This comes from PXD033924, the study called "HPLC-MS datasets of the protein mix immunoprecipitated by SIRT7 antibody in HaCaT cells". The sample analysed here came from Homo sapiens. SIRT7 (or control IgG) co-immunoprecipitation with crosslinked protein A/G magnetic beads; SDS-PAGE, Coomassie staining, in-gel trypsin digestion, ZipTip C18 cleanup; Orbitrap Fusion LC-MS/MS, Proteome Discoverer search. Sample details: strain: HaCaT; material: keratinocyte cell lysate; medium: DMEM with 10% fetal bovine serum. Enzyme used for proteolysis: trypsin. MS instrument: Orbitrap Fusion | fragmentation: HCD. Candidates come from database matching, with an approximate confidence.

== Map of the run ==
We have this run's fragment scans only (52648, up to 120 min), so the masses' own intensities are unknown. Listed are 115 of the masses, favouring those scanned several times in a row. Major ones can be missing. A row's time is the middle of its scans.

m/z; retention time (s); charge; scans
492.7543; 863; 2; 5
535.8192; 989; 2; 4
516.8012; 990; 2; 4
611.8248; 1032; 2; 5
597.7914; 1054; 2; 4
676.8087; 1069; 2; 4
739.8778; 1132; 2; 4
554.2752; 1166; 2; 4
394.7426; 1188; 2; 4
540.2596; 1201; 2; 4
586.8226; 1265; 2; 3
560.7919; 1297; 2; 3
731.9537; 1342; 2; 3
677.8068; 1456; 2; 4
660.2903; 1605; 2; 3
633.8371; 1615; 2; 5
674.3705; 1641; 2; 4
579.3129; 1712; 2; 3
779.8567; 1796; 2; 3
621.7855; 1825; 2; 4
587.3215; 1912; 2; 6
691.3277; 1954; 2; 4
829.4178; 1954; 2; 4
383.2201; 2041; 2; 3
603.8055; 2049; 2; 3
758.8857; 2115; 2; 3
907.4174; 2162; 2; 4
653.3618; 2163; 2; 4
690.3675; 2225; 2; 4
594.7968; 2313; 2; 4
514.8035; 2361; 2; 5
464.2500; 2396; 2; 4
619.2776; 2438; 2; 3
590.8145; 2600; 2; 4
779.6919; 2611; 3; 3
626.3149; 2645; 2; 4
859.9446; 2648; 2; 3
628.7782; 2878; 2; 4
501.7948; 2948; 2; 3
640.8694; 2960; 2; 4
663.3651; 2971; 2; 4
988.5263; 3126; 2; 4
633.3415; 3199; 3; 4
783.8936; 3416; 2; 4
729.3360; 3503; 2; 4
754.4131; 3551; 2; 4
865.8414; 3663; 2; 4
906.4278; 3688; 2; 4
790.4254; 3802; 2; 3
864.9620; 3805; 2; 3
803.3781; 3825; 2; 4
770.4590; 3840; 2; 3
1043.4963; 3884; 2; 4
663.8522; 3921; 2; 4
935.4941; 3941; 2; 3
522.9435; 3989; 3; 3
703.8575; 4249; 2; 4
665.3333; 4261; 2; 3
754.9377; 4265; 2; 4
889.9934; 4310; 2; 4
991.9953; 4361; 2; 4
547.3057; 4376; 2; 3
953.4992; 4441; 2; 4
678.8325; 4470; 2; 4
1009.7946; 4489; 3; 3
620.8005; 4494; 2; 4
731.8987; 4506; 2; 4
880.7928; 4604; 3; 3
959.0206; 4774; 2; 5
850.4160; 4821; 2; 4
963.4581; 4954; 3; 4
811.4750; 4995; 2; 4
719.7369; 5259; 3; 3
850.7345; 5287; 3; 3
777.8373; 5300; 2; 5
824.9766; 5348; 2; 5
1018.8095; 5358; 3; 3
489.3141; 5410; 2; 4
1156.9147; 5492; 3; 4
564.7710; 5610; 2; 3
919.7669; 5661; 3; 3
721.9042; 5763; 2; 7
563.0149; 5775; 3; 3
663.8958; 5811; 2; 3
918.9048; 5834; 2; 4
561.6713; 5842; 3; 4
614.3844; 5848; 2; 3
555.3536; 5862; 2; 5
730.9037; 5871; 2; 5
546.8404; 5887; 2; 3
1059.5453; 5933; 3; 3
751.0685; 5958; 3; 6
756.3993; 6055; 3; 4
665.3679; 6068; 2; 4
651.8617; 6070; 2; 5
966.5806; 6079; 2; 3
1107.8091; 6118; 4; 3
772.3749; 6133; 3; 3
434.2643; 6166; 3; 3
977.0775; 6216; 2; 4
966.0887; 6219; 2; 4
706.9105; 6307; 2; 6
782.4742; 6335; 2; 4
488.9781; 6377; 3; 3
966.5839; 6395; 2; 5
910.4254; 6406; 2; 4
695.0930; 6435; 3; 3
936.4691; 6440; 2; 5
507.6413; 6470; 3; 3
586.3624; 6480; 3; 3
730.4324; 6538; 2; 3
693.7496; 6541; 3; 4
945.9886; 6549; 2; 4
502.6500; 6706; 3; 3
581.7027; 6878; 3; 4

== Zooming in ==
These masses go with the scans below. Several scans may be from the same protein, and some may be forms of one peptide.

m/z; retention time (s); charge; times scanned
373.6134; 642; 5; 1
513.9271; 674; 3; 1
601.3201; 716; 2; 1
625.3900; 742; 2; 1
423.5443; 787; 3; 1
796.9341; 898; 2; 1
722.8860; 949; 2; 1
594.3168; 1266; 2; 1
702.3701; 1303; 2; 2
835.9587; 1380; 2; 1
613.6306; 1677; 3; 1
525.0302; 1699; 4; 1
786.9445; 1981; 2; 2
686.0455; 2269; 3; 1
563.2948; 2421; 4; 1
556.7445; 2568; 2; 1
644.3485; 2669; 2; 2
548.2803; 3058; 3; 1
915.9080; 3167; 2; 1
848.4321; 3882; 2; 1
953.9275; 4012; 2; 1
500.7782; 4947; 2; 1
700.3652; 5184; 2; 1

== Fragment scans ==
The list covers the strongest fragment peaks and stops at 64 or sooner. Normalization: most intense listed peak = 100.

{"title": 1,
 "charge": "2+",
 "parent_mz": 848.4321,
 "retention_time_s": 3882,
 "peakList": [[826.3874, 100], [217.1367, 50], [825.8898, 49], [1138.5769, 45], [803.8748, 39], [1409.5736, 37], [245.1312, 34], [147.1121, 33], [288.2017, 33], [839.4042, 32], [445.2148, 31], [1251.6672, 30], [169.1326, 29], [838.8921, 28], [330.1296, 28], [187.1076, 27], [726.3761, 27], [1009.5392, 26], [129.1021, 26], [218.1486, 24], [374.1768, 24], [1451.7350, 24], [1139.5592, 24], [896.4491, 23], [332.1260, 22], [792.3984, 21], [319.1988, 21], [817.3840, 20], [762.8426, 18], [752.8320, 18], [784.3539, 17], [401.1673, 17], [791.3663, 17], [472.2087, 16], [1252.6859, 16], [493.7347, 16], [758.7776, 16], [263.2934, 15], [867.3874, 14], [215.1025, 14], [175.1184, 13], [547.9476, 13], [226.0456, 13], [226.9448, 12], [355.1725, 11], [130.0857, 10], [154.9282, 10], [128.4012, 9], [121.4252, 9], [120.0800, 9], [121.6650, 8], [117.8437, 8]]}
Peptide: IMEAIELYREETAK, probability 99%
Ion assignments:
  129.1021 y1-H2O
  130.0857 y1-NH3
  147.1121 y1
  217.1367 a2
  218.1486 y2
  245.1312 b2
  319.1988 y3
  332.1260 internal MEA
  374.1768 b3
  445.2148 b4
  726.3761 y12^2
  896.4491 y7
  1009.5392 y8
  1138.5769 y9
  1251.6672 y10
  1451.7350 y12

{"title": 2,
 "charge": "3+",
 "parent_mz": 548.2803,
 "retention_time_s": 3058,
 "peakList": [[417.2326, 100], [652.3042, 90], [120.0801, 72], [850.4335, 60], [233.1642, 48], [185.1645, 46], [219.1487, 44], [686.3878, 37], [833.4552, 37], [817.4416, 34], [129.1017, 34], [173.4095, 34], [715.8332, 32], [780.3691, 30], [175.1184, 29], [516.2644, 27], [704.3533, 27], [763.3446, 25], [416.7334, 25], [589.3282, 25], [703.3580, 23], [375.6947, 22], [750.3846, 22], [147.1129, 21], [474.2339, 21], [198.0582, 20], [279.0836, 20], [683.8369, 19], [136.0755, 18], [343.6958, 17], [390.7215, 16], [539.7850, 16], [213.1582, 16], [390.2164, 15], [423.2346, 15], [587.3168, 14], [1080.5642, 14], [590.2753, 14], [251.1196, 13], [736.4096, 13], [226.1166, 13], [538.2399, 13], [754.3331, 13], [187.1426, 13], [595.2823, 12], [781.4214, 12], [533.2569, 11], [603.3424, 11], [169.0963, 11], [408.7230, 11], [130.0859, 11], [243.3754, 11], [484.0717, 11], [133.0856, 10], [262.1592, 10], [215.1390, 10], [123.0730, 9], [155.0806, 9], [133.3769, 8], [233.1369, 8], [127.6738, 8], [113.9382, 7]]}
Peptide: VIKDFM[Oxidation]IQGGDFTR, probability 99%
Ion assignments:
  120.0801 imm(F)
  175.1184 y1
  185.1645 a2
  213.1582 b2
  375.6947 b6^2
  423.2346 y3
  516.2644 b9-NH3^2
  595.2823 y5
  603.3424 b5
  652.3042 y6
  683.8369 y12-CH4SO^2
  686.3878 b6-CH4SO
  715.8332 y12^2
  750.3846 b6
  763.3446 y7-NH3
  780.3691 y7

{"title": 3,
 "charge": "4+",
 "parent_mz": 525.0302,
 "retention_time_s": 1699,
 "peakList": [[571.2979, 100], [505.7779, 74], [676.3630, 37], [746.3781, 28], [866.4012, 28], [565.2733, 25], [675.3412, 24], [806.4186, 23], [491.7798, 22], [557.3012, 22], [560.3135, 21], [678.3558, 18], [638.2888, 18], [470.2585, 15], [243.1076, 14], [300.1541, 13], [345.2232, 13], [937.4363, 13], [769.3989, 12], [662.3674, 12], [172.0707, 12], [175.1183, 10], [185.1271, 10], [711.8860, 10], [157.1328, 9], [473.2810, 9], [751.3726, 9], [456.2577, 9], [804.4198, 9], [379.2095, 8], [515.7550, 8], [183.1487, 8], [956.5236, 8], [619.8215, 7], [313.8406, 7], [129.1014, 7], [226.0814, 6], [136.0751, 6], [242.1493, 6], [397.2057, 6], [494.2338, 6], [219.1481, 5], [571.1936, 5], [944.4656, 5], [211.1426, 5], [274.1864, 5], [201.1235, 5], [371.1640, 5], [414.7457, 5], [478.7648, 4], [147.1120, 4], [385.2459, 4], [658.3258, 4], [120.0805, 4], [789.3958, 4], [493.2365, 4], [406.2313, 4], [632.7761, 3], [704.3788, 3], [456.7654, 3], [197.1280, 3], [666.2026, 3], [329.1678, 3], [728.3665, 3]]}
Peptide: RRQEQIQAMPLADSQAVR, probability 99%
Ion assignments:
  175.1183 y1
  183.1487 internal PL-CO
  211.1426 internal PL
  242.1493 internal QI
  274.1864 y2
  313.8406 b7^3
  329.1678 y6-H2O^2
  345.2232 y3
  397.2057 internal PLAD
  406.2313 b6^2
  456.2577 y4-NH3
  470.2585 b7^2
  473.2810 y4
  478.7648 y9^2
  505.7779 b8^2
  560.3135 y5
  571.2979 b9^2
  619.8215 b10^2
  675.3412 y6
  676.3630 b11^2
  711.8860 b12^2
  728.3665 y7-H2O
  746.3781 y7
  769.3989 b13^2
  956.5236 y9
Probably mixed in: LADINYEGR/2 at m/z 525.77, with b2 185.1271, b3 300.1541, y5 638.2888, y6 751.3726, y7 866.4012, y8 937.4363

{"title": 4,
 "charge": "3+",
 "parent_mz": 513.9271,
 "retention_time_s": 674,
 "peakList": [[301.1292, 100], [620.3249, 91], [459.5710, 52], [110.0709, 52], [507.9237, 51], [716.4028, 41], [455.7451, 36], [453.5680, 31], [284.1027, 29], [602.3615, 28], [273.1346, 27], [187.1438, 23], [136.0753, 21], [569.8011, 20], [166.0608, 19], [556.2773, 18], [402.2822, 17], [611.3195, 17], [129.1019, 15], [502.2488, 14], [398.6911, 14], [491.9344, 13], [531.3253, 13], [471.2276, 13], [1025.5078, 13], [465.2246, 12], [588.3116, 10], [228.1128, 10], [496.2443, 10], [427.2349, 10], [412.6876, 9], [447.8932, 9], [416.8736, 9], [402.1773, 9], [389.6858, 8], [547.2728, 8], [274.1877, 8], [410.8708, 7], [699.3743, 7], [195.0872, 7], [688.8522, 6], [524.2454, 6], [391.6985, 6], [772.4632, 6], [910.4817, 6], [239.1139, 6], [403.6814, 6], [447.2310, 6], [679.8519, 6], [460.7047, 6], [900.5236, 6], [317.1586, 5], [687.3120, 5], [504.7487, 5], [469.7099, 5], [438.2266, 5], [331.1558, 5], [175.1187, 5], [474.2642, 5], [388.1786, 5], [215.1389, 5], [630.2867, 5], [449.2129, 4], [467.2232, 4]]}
Peptide: YHTIN[Deamidated]GHNAEVRK, probability 99%
Ion assignments:
  110.0709 imm(H)
  129.1019 y1-H2O
  136.0753 imm(Y)
  187.1438 internal TI-CO
  195.0872 internal GH
  215.1389 internal TI
  239.1139 internal HT
  273.1346 a2
  301.1292 b2
  402.1773 b3
  402.2822 y3
  403.6814 b7-H2O^2
  412.6876 b7^2
  427.2349 y7^2
  447.2310 y8-NH3^2
  455.7451 y8^2
  459.5710 y12^3
  460.7047 b8-H2O^2
  467.2232 internal HTIN[Deamidated]
  469.7099 b8^2
  504.7487 y9-NH3^2
  507.9237 prec-H2O^3
  531.3253 y4
  569.8011 y10^2
  602.3615 y5
  611.3195 y11-H2O^2
  620.3249 y11^2
  630.2867 b5
  679.8519 y12-H2O^2
  687.3120 b6
  688.8522 y12^2
  699.3743 y6-NH3
  716.4028 y6
  910.4817 y8
  1025.5078 y9

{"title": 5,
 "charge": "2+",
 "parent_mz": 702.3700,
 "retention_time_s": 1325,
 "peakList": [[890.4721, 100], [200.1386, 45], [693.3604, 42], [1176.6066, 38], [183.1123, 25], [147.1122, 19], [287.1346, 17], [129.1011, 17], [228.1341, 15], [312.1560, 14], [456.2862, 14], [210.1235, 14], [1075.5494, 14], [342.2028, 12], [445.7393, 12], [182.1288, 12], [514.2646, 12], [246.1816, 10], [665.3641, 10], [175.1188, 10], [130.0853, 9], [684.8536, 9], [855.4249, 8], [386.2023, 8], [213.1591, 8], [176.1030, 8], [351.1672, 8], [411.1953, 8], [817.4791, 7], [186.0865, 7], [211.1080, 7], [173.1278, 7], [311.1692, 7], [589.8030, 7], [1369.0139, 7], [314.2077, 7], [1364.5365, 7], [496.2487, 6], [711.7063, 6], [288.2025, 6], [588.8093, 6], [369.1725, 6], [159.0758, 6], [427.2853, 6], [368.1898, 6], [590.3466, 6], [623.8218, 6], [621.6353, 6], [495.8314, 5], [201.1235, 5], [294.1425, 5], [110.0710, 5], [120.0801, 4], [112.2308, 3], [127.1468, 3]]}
Peptide: QVTGQPQNASFVK, probability 99%
Ion assignments:
  120.0801 imm(F)
  129.1011 y1-H2O
  130.0853 y1-NH3
  147.1122 y1
  159.0758 internal TG
  173.1278 internal VT-CO
  183.1123 internal VT-H2O
  186.0865 internal GQ
  200.1386 a2
  201.1235 internal VT
  210.1235 b2-H2O
  211.1080 b2-NH3
  228.1341 b2
  246.1816 y2
  287.1346 internal TGQ
  311.1692 b3-H2O
  312.1560 b3-NH3
  368.1898 b4-H2O
  369.1725 b4-NH3
  386.2023 b4
  411.1953 internal GQPQ
  445.7393 y8^2
  496.2487 b5-H2O
  514.2646 b5
  588.8093 y11^2
  665.3641 y6
  693.3604 prec-H2O^2
  890.4721 y8
  1075.5494 y10
  1176.6066 y11

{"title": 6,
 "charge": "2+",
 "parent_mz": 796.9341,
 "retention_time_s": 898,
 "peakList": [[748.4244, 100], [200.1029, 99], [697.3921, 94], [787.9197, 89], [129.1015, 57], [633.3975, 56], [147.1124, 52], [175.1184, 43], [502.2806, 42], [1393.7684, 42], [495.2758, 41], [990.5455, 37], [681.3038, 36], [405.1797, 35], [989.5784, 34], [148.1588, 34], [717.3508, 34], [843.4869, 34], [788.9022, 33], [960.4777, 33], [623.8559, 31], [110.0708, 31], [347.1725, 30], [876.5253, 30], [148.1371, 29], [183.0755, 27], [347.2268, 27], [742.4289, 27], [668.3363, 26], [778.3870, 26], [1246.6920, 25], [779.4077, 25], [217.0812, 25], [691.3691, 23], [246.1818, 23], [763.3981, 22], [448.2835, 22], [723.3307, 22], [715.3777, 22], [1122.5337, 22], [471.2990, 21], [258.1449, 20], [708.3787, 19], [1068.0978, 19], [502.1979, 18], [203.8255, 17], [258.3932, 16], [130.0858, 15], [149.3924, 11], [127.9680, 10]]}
Peptide: AQFEQLKDGKTTVK, probability 99%
Ion assignments:
  129.1015 y1-H2O
  130.0858 y1-NH3
  147.1124 y1
  183.0755 b2-NH3
  200.1029 b2
  246.1818 y2
  347.1725 b3
  347.2268 y3
  405.1797 internal QFE
  448.2835 y4
  623.8559 y11^2
  633.3975 y6
  697.3921 y12^2
  715.3777 b13-NH3^2
  717.3508 b6
  748.4244 y7
  787.9197 prec-H2O^2
  876.5253 y8
  960.4777 b8
  1246.6920 y11
  1393.7684 y12

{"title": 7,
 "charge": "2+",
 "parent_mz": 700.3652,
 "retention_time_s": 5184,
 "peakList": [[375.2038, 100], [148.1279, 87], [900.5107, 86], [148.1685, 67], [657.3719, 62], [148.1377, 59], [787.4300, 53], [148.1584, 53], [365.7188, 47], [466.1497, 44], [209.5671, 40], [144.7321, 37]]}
Peptide: DNNGVIGLLEPMK, probability 80%
Ion assignments:
  365.7188 y6^2
  375.2038 y3
  787.4300 y7
  900.5107 y8

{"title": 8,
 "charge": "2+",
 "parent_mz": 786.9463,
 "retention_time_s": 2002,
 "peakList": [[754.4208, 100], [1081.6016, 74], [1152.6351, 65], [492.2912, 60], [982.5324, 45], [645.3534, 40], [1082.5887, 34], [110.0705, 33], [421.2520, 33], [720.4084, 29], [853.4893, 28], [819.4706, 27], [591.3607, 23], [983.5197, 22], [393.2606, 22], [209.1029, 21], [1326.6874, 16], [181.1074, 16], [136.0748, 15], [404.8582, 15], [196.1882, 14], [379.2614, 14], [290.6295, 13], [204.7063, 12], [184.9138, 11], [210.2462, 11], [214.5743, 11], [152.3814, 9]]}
Peptide: IVAHAVEVPAVQSPR, probability 90%
Ion assignments:
  110.0705 imm(H)
  181.1074 internal AH-CO
  209.1029 internal AH
  393.2606 a4
  421.2520 b4
  492.2912 b5
  591.3607 b6
  645.3534 y12^2
  720.4084 b7
  754.4208 y7
  819.4706 b8
  853.4893 y8
  982.5324 y9
  1081.6016 y10
  1152.6351 y11

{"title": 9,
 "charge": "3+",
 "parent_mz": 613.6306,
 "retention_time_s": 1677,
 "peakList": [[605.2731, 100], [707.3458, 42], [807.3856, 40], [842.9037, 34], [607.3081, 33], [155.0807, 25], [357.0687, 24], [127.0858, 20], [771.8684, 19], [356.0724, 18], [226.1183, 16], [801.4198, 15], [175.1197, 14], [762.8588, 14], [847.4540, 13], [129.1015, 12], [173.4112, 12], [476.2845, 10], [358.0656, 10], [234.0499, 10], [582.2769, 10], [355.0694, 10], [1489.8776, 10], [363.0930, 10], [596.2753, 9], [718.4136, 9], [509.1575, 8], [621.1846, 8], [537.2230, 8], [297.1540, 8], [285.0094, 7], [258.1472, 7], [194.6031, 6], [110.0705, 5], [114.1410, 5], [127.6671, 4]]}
Peptide: GPAAEAEPEHSFDGLRR, probability 90%
Ion assignments:
  110.0705 imm(H)
  127.0858 a2
  155.0807 b2
  175.1197 y1
  226.1183 b3
  297.1540 b4
  607.3081 y10^2
  707.3458 y12^2
  762.8588 y13-H2O^2
  771.8684 y13^2
  807.3856 y14^2
  842.9037 y15^2

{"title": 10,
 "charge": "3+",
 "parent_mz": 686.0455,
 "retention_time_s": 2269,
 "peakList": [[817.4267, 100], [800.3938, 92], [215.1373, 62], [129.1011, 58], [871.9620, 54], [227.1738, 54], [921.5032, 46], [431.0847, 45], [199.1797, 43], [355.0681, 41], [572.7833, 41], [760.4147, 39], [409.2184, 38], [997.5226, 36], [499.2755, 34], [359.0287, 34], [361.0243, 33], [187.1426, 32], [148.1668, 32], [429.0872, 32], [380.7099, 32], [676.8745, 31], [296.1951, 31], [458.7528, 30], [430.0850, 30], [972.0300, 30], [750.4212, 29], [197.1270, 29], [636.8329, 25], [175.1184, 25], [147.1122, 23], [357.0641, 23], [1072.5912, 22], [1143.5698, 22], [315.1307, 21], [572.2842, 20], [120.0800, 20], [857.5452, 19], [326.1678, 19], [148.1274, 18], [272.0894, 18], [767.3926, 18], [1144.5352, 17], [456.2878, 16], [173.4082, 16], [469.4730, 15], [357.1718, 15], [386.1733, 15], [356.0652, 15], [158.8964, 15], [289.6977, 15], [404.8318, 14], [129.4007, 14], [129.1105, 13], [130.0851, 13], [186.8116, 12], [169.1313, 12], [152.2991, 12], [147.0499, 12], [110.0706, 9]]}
Peptide: LTVNEAVKEGVVGPELHHK, probability 99%
Ion assignments:
  110.0706 imm(H)
  129.1011 y1-H2O
  130.0851 y1-NH3
  147.1122 y1
  187.1426 a2
  197.1270 b2-H2O
  215.1373 b2
  296.1951 b3-H2O
  315.1307 internal NEA
  380.7099 y6^2
  409.2184 y7^2
  458.7528 y8^2
  499.2755 y9-H2O^2
  750.4212 y14^2
  760.4147 y6
  800.3938 y7-NH3
  817.4267 y7
  871.9620 y16^2
  921.5032 y17^2
  972.0300 y18^2
  1072.5912 y10

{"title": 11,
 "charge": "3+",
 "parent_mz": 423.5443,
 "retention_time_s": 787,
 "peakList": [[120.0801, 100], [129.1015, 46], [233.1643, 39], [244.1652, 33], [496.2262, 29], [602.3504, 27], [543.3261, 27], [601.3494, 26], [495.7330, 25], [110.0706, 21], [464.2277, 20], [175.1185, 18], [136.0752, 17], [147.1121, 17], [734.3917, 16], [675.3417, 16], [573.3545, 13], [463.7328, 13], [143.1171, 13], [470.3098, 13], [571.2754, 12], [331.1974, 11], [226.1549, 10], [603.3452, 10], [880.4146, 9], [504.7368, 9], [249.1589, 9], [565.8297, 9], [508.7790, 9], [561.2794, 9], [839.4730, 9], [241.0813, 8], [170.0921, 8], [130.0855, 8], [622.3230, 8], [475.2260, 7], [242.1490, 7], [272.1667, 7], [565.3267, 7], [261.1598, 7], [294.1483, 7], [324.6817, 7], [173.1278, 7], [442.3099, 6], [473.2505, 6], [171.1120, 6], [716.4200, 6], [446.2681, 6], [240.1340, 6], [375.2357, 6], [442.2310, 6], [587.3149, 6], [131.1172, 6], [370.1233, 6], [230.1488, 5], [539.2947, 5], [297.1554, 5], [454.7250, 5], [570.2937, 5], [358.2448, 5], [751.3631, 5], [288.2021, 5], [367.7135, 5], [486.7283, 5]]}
Peptide: FLQEEAEKM[Oxidation]K, probability 99%
Ion assignments:
  120.0801 imm(F)
  129.1015 y1-H2O
  130.0855 y1-NH3
  147.1121 y1
  230.1488 y2-CH4SO
  233.1643 a2
  261.1598 b2
  294.1483 y2
  358.2448 y3-CH4SO
  495.7330 y8-H2O^2
  496.2262 y8-NH3^2
  504.7368 y8^2
  561.2794 y9^2
  622.3230 y5
  751.3631 y6
  880.4146 y7

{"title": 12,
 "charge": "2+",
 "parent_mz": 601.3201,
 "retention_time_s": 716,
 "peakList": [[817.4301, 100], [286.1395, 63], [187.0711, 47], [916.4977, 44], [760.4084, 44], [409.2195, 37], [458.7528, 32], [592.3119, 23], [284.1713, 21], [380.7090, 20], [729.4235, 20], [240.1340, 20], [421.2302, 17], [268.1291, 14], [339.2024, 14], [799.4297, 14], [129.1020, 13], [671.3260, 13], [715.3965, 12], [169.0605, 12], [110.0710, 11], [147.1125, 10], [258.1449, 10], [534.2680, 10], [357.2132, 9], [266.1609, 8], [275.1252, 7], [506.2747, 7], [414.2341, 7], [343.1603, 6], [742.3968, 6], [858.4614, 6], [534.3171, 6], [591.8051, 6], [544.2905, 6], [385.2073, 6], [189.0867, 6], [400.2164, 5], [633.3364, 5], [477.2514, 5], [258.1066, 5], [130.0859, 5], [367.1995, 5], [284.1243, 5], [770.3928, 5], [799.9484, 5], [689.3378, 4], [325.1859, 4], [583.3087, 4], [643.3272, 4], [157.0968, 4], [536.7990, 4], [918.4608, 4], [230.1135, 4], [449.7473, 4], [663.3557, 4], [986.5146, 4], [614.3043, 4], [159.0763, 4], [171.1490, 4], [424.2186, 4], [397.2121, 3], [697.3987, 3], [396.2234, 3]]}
Against scan 10, this peptide measures about 854.49 Da lighter. Recurring here: that scan's y1, y6, y6^2, y7, y7^2 and y8^2.
Peptide: EGVVGPELHHK, probability 99%
Ion assignments:
  110.0710 imm(H)
  129.1020 y1-H2O
  130.0859 y1-NH3
  147.1125 y1
  157.0968 internal GV
  159.0763 a2
  169.0605 b2-H2O
  187.0711 b2
  258.1449 a3
  266.1609 y2-H2O
  268.1291 b3-H2O
  275.1252 internal HH
  284.1243 internal GPE
  284.1713 y2
  286.1395 b3
  357.2132 a4
  367.1995 b4-H2O
  380.7090 y6^2
  385.2073 b4
  400.2164 y7-H2O^2
  409.2195 y7^2
  421.2302 y3
  424.2186 b5-H2O
  449.7473 y8-H2O^2
  458.7528 y8^2
  534.3171 y4
  536.7990 y10^2
  592.3119 prec-H2O^2
  614.3043 internal PELHH
  663.3557 y5
  742.3968 y6-H2O
  760.4084 y6
  817.4301 y7
  916.4977 y8
  918.4608 b9

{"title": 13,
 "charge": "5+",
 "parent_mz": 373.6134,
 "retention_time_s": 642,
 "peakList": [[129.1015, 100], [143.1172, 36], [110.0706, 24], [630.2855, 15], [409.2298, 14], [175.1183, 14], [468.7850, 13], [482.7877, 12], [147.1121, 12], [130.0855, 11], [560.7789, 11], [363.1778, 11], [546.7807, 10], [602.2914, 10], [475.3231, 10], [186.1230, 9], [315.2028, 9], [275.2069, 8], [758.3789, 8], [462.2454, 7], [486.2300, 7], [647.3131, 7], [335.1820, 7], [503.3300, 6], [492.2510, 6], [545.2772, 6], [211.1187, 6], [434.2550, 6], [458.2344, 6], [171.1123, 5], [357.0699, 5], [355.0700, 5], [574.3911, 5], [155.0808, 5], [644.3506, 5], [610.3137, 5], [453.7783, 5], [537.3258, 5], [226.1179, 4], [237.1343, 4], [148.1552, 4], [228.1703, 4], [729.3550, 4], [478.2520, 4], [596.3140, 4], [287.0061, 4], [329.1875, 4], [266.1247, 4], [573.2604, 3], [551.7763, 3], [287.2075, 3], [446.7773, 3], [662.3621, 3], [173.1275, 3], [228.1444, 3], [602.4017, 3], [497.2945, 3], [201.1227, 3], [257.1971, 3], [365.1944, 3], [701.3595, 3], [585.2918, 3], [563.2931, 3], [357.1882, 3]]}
Peptide: AVAREESGKPGAHVTVKK, probability 90%
Ion assignments:
  110.0706 imm(H)
  129.1015 y1-H2O
  130.0855 y1-NH3
  143.1172 a2
  147.1121 y1
  171.1123 b2
  226.1179 internal PGA
  257.1971 y2-H2O
  266.1247 internal GAH
  275.2069 y2
  357.1882 internal ARE
  363.1778 b7-H2O^2
  365.1944 internal GAHV
  462.2454 internal PGAHV
  468.7850 y9^2
  475.3231 y4
  486.2300 internal AREE
  563.2931 internal PGAHVT
  574.3911 y5

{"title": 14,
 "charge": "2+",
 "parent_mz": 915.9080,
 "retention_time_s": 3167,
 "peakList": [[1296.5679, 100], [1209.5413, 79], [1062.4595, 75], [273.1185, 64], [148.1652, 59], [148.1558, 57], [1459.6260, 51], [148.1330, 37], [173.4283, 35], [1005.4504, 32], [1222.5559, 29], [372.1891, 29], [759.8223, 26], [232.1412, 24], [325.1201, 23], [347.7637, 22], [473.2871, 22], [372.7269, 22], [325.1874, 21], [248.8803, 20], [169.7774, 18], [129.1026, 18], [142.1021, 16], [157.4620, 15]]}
Peptide: SGQVYSFGC[+71.0371]NDEGALGR, probability 90%
Ion assignments:
  232.1412 y2
  273.1185 b3
  372.1891 b4
  473.2871 y5
  1005.4504 y9
  1062.4595 y10
  1209.5413 y11
  1296.5679 y12
  1459.6260 y13

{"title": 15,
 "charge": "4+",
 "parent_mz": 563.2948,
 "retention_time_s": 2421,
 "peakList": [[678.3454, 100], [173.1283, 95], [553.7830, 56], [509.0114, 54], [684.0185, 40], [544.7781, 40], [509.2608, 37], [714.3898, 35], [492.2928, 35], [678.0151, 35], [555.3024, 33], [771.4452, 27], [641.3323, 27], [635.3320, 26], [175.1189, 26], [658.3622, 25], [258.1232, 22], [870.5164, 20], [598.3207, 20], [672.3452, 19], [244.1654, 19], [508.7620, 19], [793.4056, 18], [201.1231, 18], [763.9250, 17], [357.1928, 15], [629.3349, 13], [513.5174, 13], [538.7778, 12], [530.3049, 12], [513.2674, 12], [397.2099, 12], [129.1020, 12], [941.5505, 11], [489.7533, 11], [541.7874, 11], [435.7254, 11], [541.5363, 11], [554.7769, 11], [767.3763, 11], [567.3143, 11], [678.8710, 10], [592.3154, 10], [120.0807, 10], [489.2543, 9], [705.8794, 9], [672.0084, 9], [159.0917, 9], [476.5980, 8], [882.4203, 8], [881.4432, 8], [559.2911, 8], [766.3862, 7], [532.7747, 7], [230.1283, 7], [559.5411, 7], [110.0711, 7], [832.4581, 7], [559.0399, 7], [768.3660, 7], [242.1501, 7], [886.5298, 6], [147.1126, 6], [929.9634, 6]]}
Peptide: SLQEEHVAVAQLREEAERR, probability 99%
Ion assignments:
  110.0711 imm(H)
  173.1283 a2
  175.1189 y1
  201.1231 b2
  242.1501 internal AVA
  476.5980 y12^3
  513.2674 y17^4
  513.5174 y17^4 iso1
  532.7747 b10^2
  541.5363 y18^4
  541.7874 y18^4 iso1
  555.3024 y14^3
  559.0399 prec-NH3^4
  559.2911 prec-NH3^4 iso1
  559.5411 prec-NH3^4 iso2
  598.3207 y15^3
  629.3349 y10^2
  641.3323 y16^3
  678.8710 y11^2
  684.0185 y17^3
  705.8794 y12-NH3^2
  714.3898 y12^2
  763.9250 y13^2
  832.4581 y14^2

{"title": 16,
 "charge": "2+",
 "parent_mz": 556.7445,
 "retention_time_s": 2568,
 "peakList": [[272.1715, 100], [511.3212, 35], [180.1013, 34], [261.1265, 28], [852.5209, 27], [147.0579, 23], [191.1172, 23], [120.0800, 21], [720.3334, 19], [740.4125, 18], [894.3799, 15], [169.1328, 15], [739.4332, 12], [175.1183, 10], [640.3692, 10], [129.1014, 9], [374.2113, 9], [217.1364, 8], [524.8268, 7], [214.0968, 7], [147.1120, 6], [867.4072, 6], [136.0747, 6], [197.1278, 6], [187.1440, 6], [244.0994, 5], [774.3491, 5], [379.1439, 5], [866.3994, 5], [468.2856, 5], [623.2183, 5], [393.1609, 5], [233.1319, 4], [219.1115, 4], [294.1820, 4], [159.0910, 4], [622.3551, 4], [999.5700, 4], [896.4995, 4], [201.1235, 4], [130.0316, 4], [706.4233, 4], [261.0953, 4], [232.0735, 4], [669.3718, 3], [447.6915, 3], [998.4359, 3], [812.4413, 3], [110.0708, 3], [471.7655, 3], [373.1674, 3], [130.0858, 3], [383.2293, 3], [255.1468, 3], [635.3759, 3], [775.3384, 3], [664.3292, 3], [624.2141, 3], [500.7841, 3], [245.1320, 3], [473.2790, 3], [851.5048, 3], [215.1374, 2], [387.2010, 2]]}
Peptide: AFC[+71.0371]GFEDPR, probability 90%
Ion assignments:
  120.0800 imm(F)
  175.1183 y1
  191.1172 a2
  219.1115 b2
  255.1468 y2-NH3
  272.1715 y2
  379.1439 internal FC[+71.0371]G
  387.2010 y3
  393.1609 b3
  447.6915 y7^2
  720.3334 y6
  894.3799 y7
Probably mixed in: IM[Oxidation]LVEPPVAK/2 at m/z 556.82, with y1 147.1120, b2 261.1265, b3 374.2113, b4 473.2790, y5 511.3212, y6 640.3692, y7 739.4332, y8 852.5209

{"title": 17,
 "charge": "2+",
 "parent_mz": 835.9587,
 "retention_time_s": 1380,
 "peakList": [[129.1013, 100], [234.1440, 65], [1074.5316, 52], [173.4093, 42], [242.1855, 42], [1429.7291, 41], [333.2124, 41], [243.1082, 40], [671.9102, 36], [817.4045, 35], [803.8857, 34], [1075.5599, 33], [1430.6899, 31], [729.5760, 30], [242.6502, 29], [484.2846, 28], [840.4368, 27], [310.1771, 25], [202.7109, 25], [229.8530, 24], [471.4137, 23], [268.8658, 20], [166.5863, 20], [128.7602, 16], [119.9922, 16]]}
Peptide: LKNQIQDQEQLVSK, probability 90%
Ion assignments:
  129.1013 y1-H2O
  234.1440 y2
  242.1855 b2
  333.2124 y3
  484.2846 b4
  1074.5316 y9
  1429.7291 y12

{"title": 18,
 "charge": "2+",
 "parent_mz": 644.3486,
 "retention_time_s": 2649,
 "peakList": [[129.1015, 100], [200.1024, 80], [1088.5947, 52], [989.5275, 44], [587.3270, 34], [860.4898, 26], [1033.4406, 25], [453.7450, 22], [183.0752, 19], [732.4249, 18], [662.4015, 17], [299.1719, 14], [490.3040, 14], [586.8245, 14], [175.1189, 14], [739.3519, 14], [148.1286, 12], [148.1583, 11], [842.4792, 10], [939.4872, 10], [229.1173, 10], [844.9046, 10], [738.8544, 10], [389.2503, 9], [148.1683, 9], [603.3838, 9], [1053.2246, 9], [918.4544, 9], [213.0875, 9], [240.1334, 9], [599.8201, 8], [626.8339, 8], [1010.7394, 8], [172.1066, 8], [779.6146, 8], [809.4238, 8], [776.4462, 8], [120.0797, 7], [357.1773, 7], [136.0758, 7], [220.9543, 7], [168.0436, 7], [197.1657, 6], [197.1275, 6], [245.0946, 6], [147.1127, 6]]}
Peptide: AQVEQELTTLR, probability 99%
Ion assignments:
  172.1066 a2
  175.1189 y1
  183.0752 b2-NH3
  200.1024 b2
  229.1173 internal VE
  299.1719 b3
  357.1773 internal QVE
  389.2503 y3
  490.3040 y4
  599.8201 y10-H2O^2
  603.3838 y5
  732.4249 y6
  842.4792 y7-H2O
  860.4898 y7
  989.5275 y8
  1088.5947 y9

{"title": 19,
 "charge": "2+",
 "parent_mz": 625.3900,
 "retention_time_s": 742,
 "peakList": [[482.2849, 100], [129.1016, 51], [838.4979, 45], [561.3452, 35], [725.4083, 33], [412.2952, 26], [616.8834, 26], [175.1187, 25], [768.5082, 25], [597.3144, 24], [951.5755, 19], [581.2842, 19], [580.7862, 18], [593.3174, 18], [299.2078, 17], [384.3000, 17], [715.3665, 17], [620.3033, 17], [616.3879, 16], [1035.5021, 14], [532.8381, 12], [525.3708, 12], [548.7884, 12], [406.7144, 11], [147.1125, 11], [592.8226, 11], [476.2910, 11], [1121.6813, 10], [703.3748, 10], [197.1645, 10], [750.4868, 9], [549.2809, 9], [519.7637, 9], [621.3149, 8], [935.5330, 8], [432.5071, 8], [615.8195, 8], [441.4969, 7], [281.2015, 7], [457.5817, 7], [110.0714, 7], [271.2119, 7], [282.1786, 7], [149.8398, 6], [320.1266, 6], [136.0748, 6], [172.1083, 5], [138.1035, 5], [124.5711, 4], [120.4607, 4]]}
Peptide: KGLILKDHGIR, probability 99%
Ion assignments:
  110.0714 imm(H)
  175.1187 y1
  271.2119 a3
  281.2015 b3-H2O
  282.1786 b3-NH3
  299.2078 b3
  384.3000 a4
  412.2952 b4
  476.2910 y8^2
  482.2849 y4
  525.3708 b5
  532.8381 y9^2
  561.3452 y10^2
  597.3144 y5
  616.3879 prec-H2O^2
  616.8834 prec-NH3^2
  725.4083 y6
  750.4868 b7-H2O
  768.5082 b7
  838.4979 y7
  951.5755 y8
  1121.6813 y10

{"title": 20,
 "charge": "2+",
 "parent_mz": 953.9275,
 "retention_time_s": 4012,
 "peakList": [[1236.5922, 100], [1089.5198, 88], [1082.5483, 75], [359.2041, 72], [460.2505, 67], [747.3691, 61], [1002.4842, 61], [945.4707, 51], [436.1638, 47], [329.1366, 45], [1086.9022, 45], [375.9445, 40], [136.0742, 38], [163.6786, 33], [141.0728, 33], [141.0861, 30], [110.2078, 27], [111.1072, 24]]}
Peptide: DFSASYFSGEQEVTPSR, probability 90%
Ion assignments:
  136.0742 imm(Y)
  359.2041 y3
  460.2505 y4
  945.4707 y8
  1002.4842 y9
  1089.5198 y10
  1236.5922 y11

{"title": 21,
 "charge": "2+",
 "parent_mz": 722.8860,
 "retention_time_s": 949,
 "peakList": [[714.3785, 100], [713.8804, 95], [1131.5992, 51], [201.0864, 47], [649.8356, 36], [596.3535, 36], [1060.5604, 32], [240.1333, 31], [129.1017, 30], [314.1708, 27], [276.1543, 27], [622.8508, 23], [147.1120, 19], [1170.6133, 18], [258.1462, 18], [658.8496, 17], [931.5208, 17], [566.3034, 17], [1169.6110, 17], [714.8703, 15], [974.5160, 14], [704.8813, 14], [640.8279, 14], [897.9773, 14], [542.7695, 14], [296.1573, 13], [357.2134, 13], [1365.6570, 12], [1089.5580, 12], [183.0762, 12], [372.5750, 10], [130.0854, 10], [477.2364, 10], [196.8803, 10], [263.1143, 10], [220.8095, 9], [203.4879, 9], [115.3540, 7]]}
Peptide: EAIAELEREKEK, probability 99%
Ion assignments:
  129.1017 y1-H2O
  130.0854 y1-NH3
  147.1120 y1
  183.0762 b2-H2O
  201.0864 b2
  258.1462 y2-H2O
  276.1543 y2
  296.1573 b3-H2O
  314.1708 b3
  566.3034 y9^2
  622.8508 y10^2
  640.8279 b11-H2O^2
  649.8356 b11^2
  713.8804 prec-H2O^2
  714.3785 prec-NH3^2
  931.5208 y7
  1060.5604 y8
  1131.5992 y9
  1169.6110 b10
  1170.6133 b10 iso1

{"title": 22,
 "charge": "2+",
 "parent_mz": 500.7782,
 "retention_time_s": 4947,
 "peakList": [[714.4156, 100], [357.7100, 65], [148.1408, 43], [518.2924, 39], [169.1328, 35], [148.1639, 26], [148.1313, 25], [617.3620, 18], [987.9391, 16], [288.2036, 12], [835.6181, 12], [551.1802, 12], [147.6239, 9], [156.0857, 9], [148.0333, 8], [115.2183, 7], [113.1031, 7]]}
Peptide: [Acetyl]-MIPVTELR, probability 99%
Ion assignments:
  288.2036 y2
  357.7100 y6^2
  518.2924 y4
  617.3620 y5
  714.4156 y6

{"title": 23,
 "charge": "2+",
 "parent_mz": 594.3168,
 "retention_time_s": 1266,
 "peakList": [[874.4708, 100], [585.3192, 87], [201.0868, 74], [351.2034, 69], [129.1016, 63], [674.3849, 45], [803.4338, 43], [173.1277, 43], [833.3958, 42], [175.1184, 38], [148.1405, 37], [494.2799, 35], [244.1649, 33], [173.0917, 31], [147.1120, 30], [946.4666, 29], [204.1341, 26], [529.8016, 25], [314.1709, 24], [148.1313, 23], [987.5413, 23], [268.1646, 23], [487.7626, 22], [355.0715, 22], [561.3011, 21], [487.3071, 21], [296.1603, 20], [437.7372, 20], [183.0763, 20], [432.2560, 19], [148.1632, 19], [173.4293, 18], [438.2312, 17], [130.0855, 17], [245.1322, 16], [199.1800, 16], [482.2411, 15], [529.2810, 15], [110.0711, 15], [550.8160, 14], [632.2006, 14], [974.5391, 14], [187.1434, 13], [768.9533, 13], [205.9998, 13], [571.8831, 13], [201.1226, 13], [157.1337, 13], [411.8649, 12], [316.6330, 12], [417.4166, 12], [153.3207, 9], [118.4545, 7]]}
Compared with scan 21, the neutral mass is about 257.14 Da lighter. Shared peaks include scan 21's b2, b3 and y1. Shifted by that mass, divided by the ion's charge: that scan's y7 to 674.3849 (y5 here), y8 to 803.4338 (y6 here), y9 to 874.4708 (y7 here), y9^2 to 437.7372 (y7^2 here), y10^2 to 494.2799 (y8^2 here).
Peptide: EAIAELEREK, probability 99%
Ion assignments:
  129.1016 y1-H2O
  130.0855 y1-NH3
  147.1120 y1
  173.0917 a2
  183.0763 b2-H2O
  201.0868 b2
  296.1603 b3-H2O
  314.1709 b3
  432.2560 y3
  437.7372 y7^2
  494.2799 y8^2
  529.8016 y9^2
  561.3011 y4
  585.3192 prec-H2O^2
  674.3849 y5
  803.4338 y6
  874.4708 y7
  987.5413 y8

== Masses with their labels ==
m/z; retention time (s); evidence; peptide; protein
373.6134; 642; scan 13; AVAREESGKPGAHVTVKK; HNRNPA2B1
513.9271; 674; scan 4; YHTIN[Deamidated]GHNAEVRK; HNRNPA2B1
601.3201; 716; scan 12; EGVVGPELHHK; PLEC
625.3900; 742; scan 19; KGLILKDHGIR; PLEC
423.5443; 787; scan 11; FLQEEAEKM[Oxidation]K; PLEC
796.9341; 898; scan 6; AQFEQLKDGKTTVK; PLEC
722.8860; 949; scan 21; EAIAELEREKEK; PLEC
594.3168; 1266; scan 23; EAIAELEREK; PLEC
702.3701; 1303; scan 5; QVTGQPQNASFVK; TOR1AIP1
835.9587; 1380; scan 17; LKNQIQDQEQLVSK; CENPF
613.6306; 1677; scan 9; GPAAEAEPEHSFDGLRR; PLEC
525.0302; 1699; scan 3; RRQEQIQAMPLADSQAVR; PLEC
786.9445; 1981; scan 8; IVAHAVEVPAVQSPR; CDCA5
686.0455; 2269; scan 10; LTVNEAVKEGVVGPELHHK; PLEC
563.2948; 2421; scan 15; SLQEEHVAVAQLREEAERR; PLEC
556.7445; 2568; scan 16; AFC[+71.0371]GFEDPR; PLEC
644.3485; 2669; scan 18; AQVEQELTTLR; PLEC
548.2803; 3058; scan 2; VIKDFM[Oxidation]IQGGDFTR; PPIB
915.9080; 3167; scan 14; SGQVYSFGC[+71.0371]NDEGALGR; RCC1
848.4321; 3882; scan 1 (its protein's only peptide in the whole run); IMEAIELYREETAK; WDR3 (rests on one peptide)
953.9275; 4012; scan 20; DFSASYFSGEQEVTPSR; CENPF
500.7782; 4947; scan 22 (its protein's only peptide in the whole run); [Acetyl]-MIPVTELR; LRRC8A (rests on one peptide)
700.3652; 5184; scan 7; DNNGVIGLLEPMK (uncertain); RCC1, if the peptide is right

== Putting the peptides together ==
- Scans 3, 6, 9, 10, 11, 12, 15, 16, 18, 19, 21 and 23: 12 peptides of Plectin (PLEC, Q15149). These scans cover residues 1365-1382, 1732-1750, 2319-2329, 2402-2411, 2587-2598, 2772-2788, 2885-2903, 3463-3476, 4168-4178 and 4492-4500 of its 4684 residues.
- Scans 4 and 13: 2 peptides of Heterogeneous nuclear ribonucleoproteins A2/B1 (HNRNPA2B1, P22626). These scans cover residues 96-113 and 174-186 of its 353 residues.
- Scans 17 and 20: 2 peptides of Centromere protein F (CENPF, P49454). These scans cover residues 240-256 and 2527-2540 of its 3114 residues.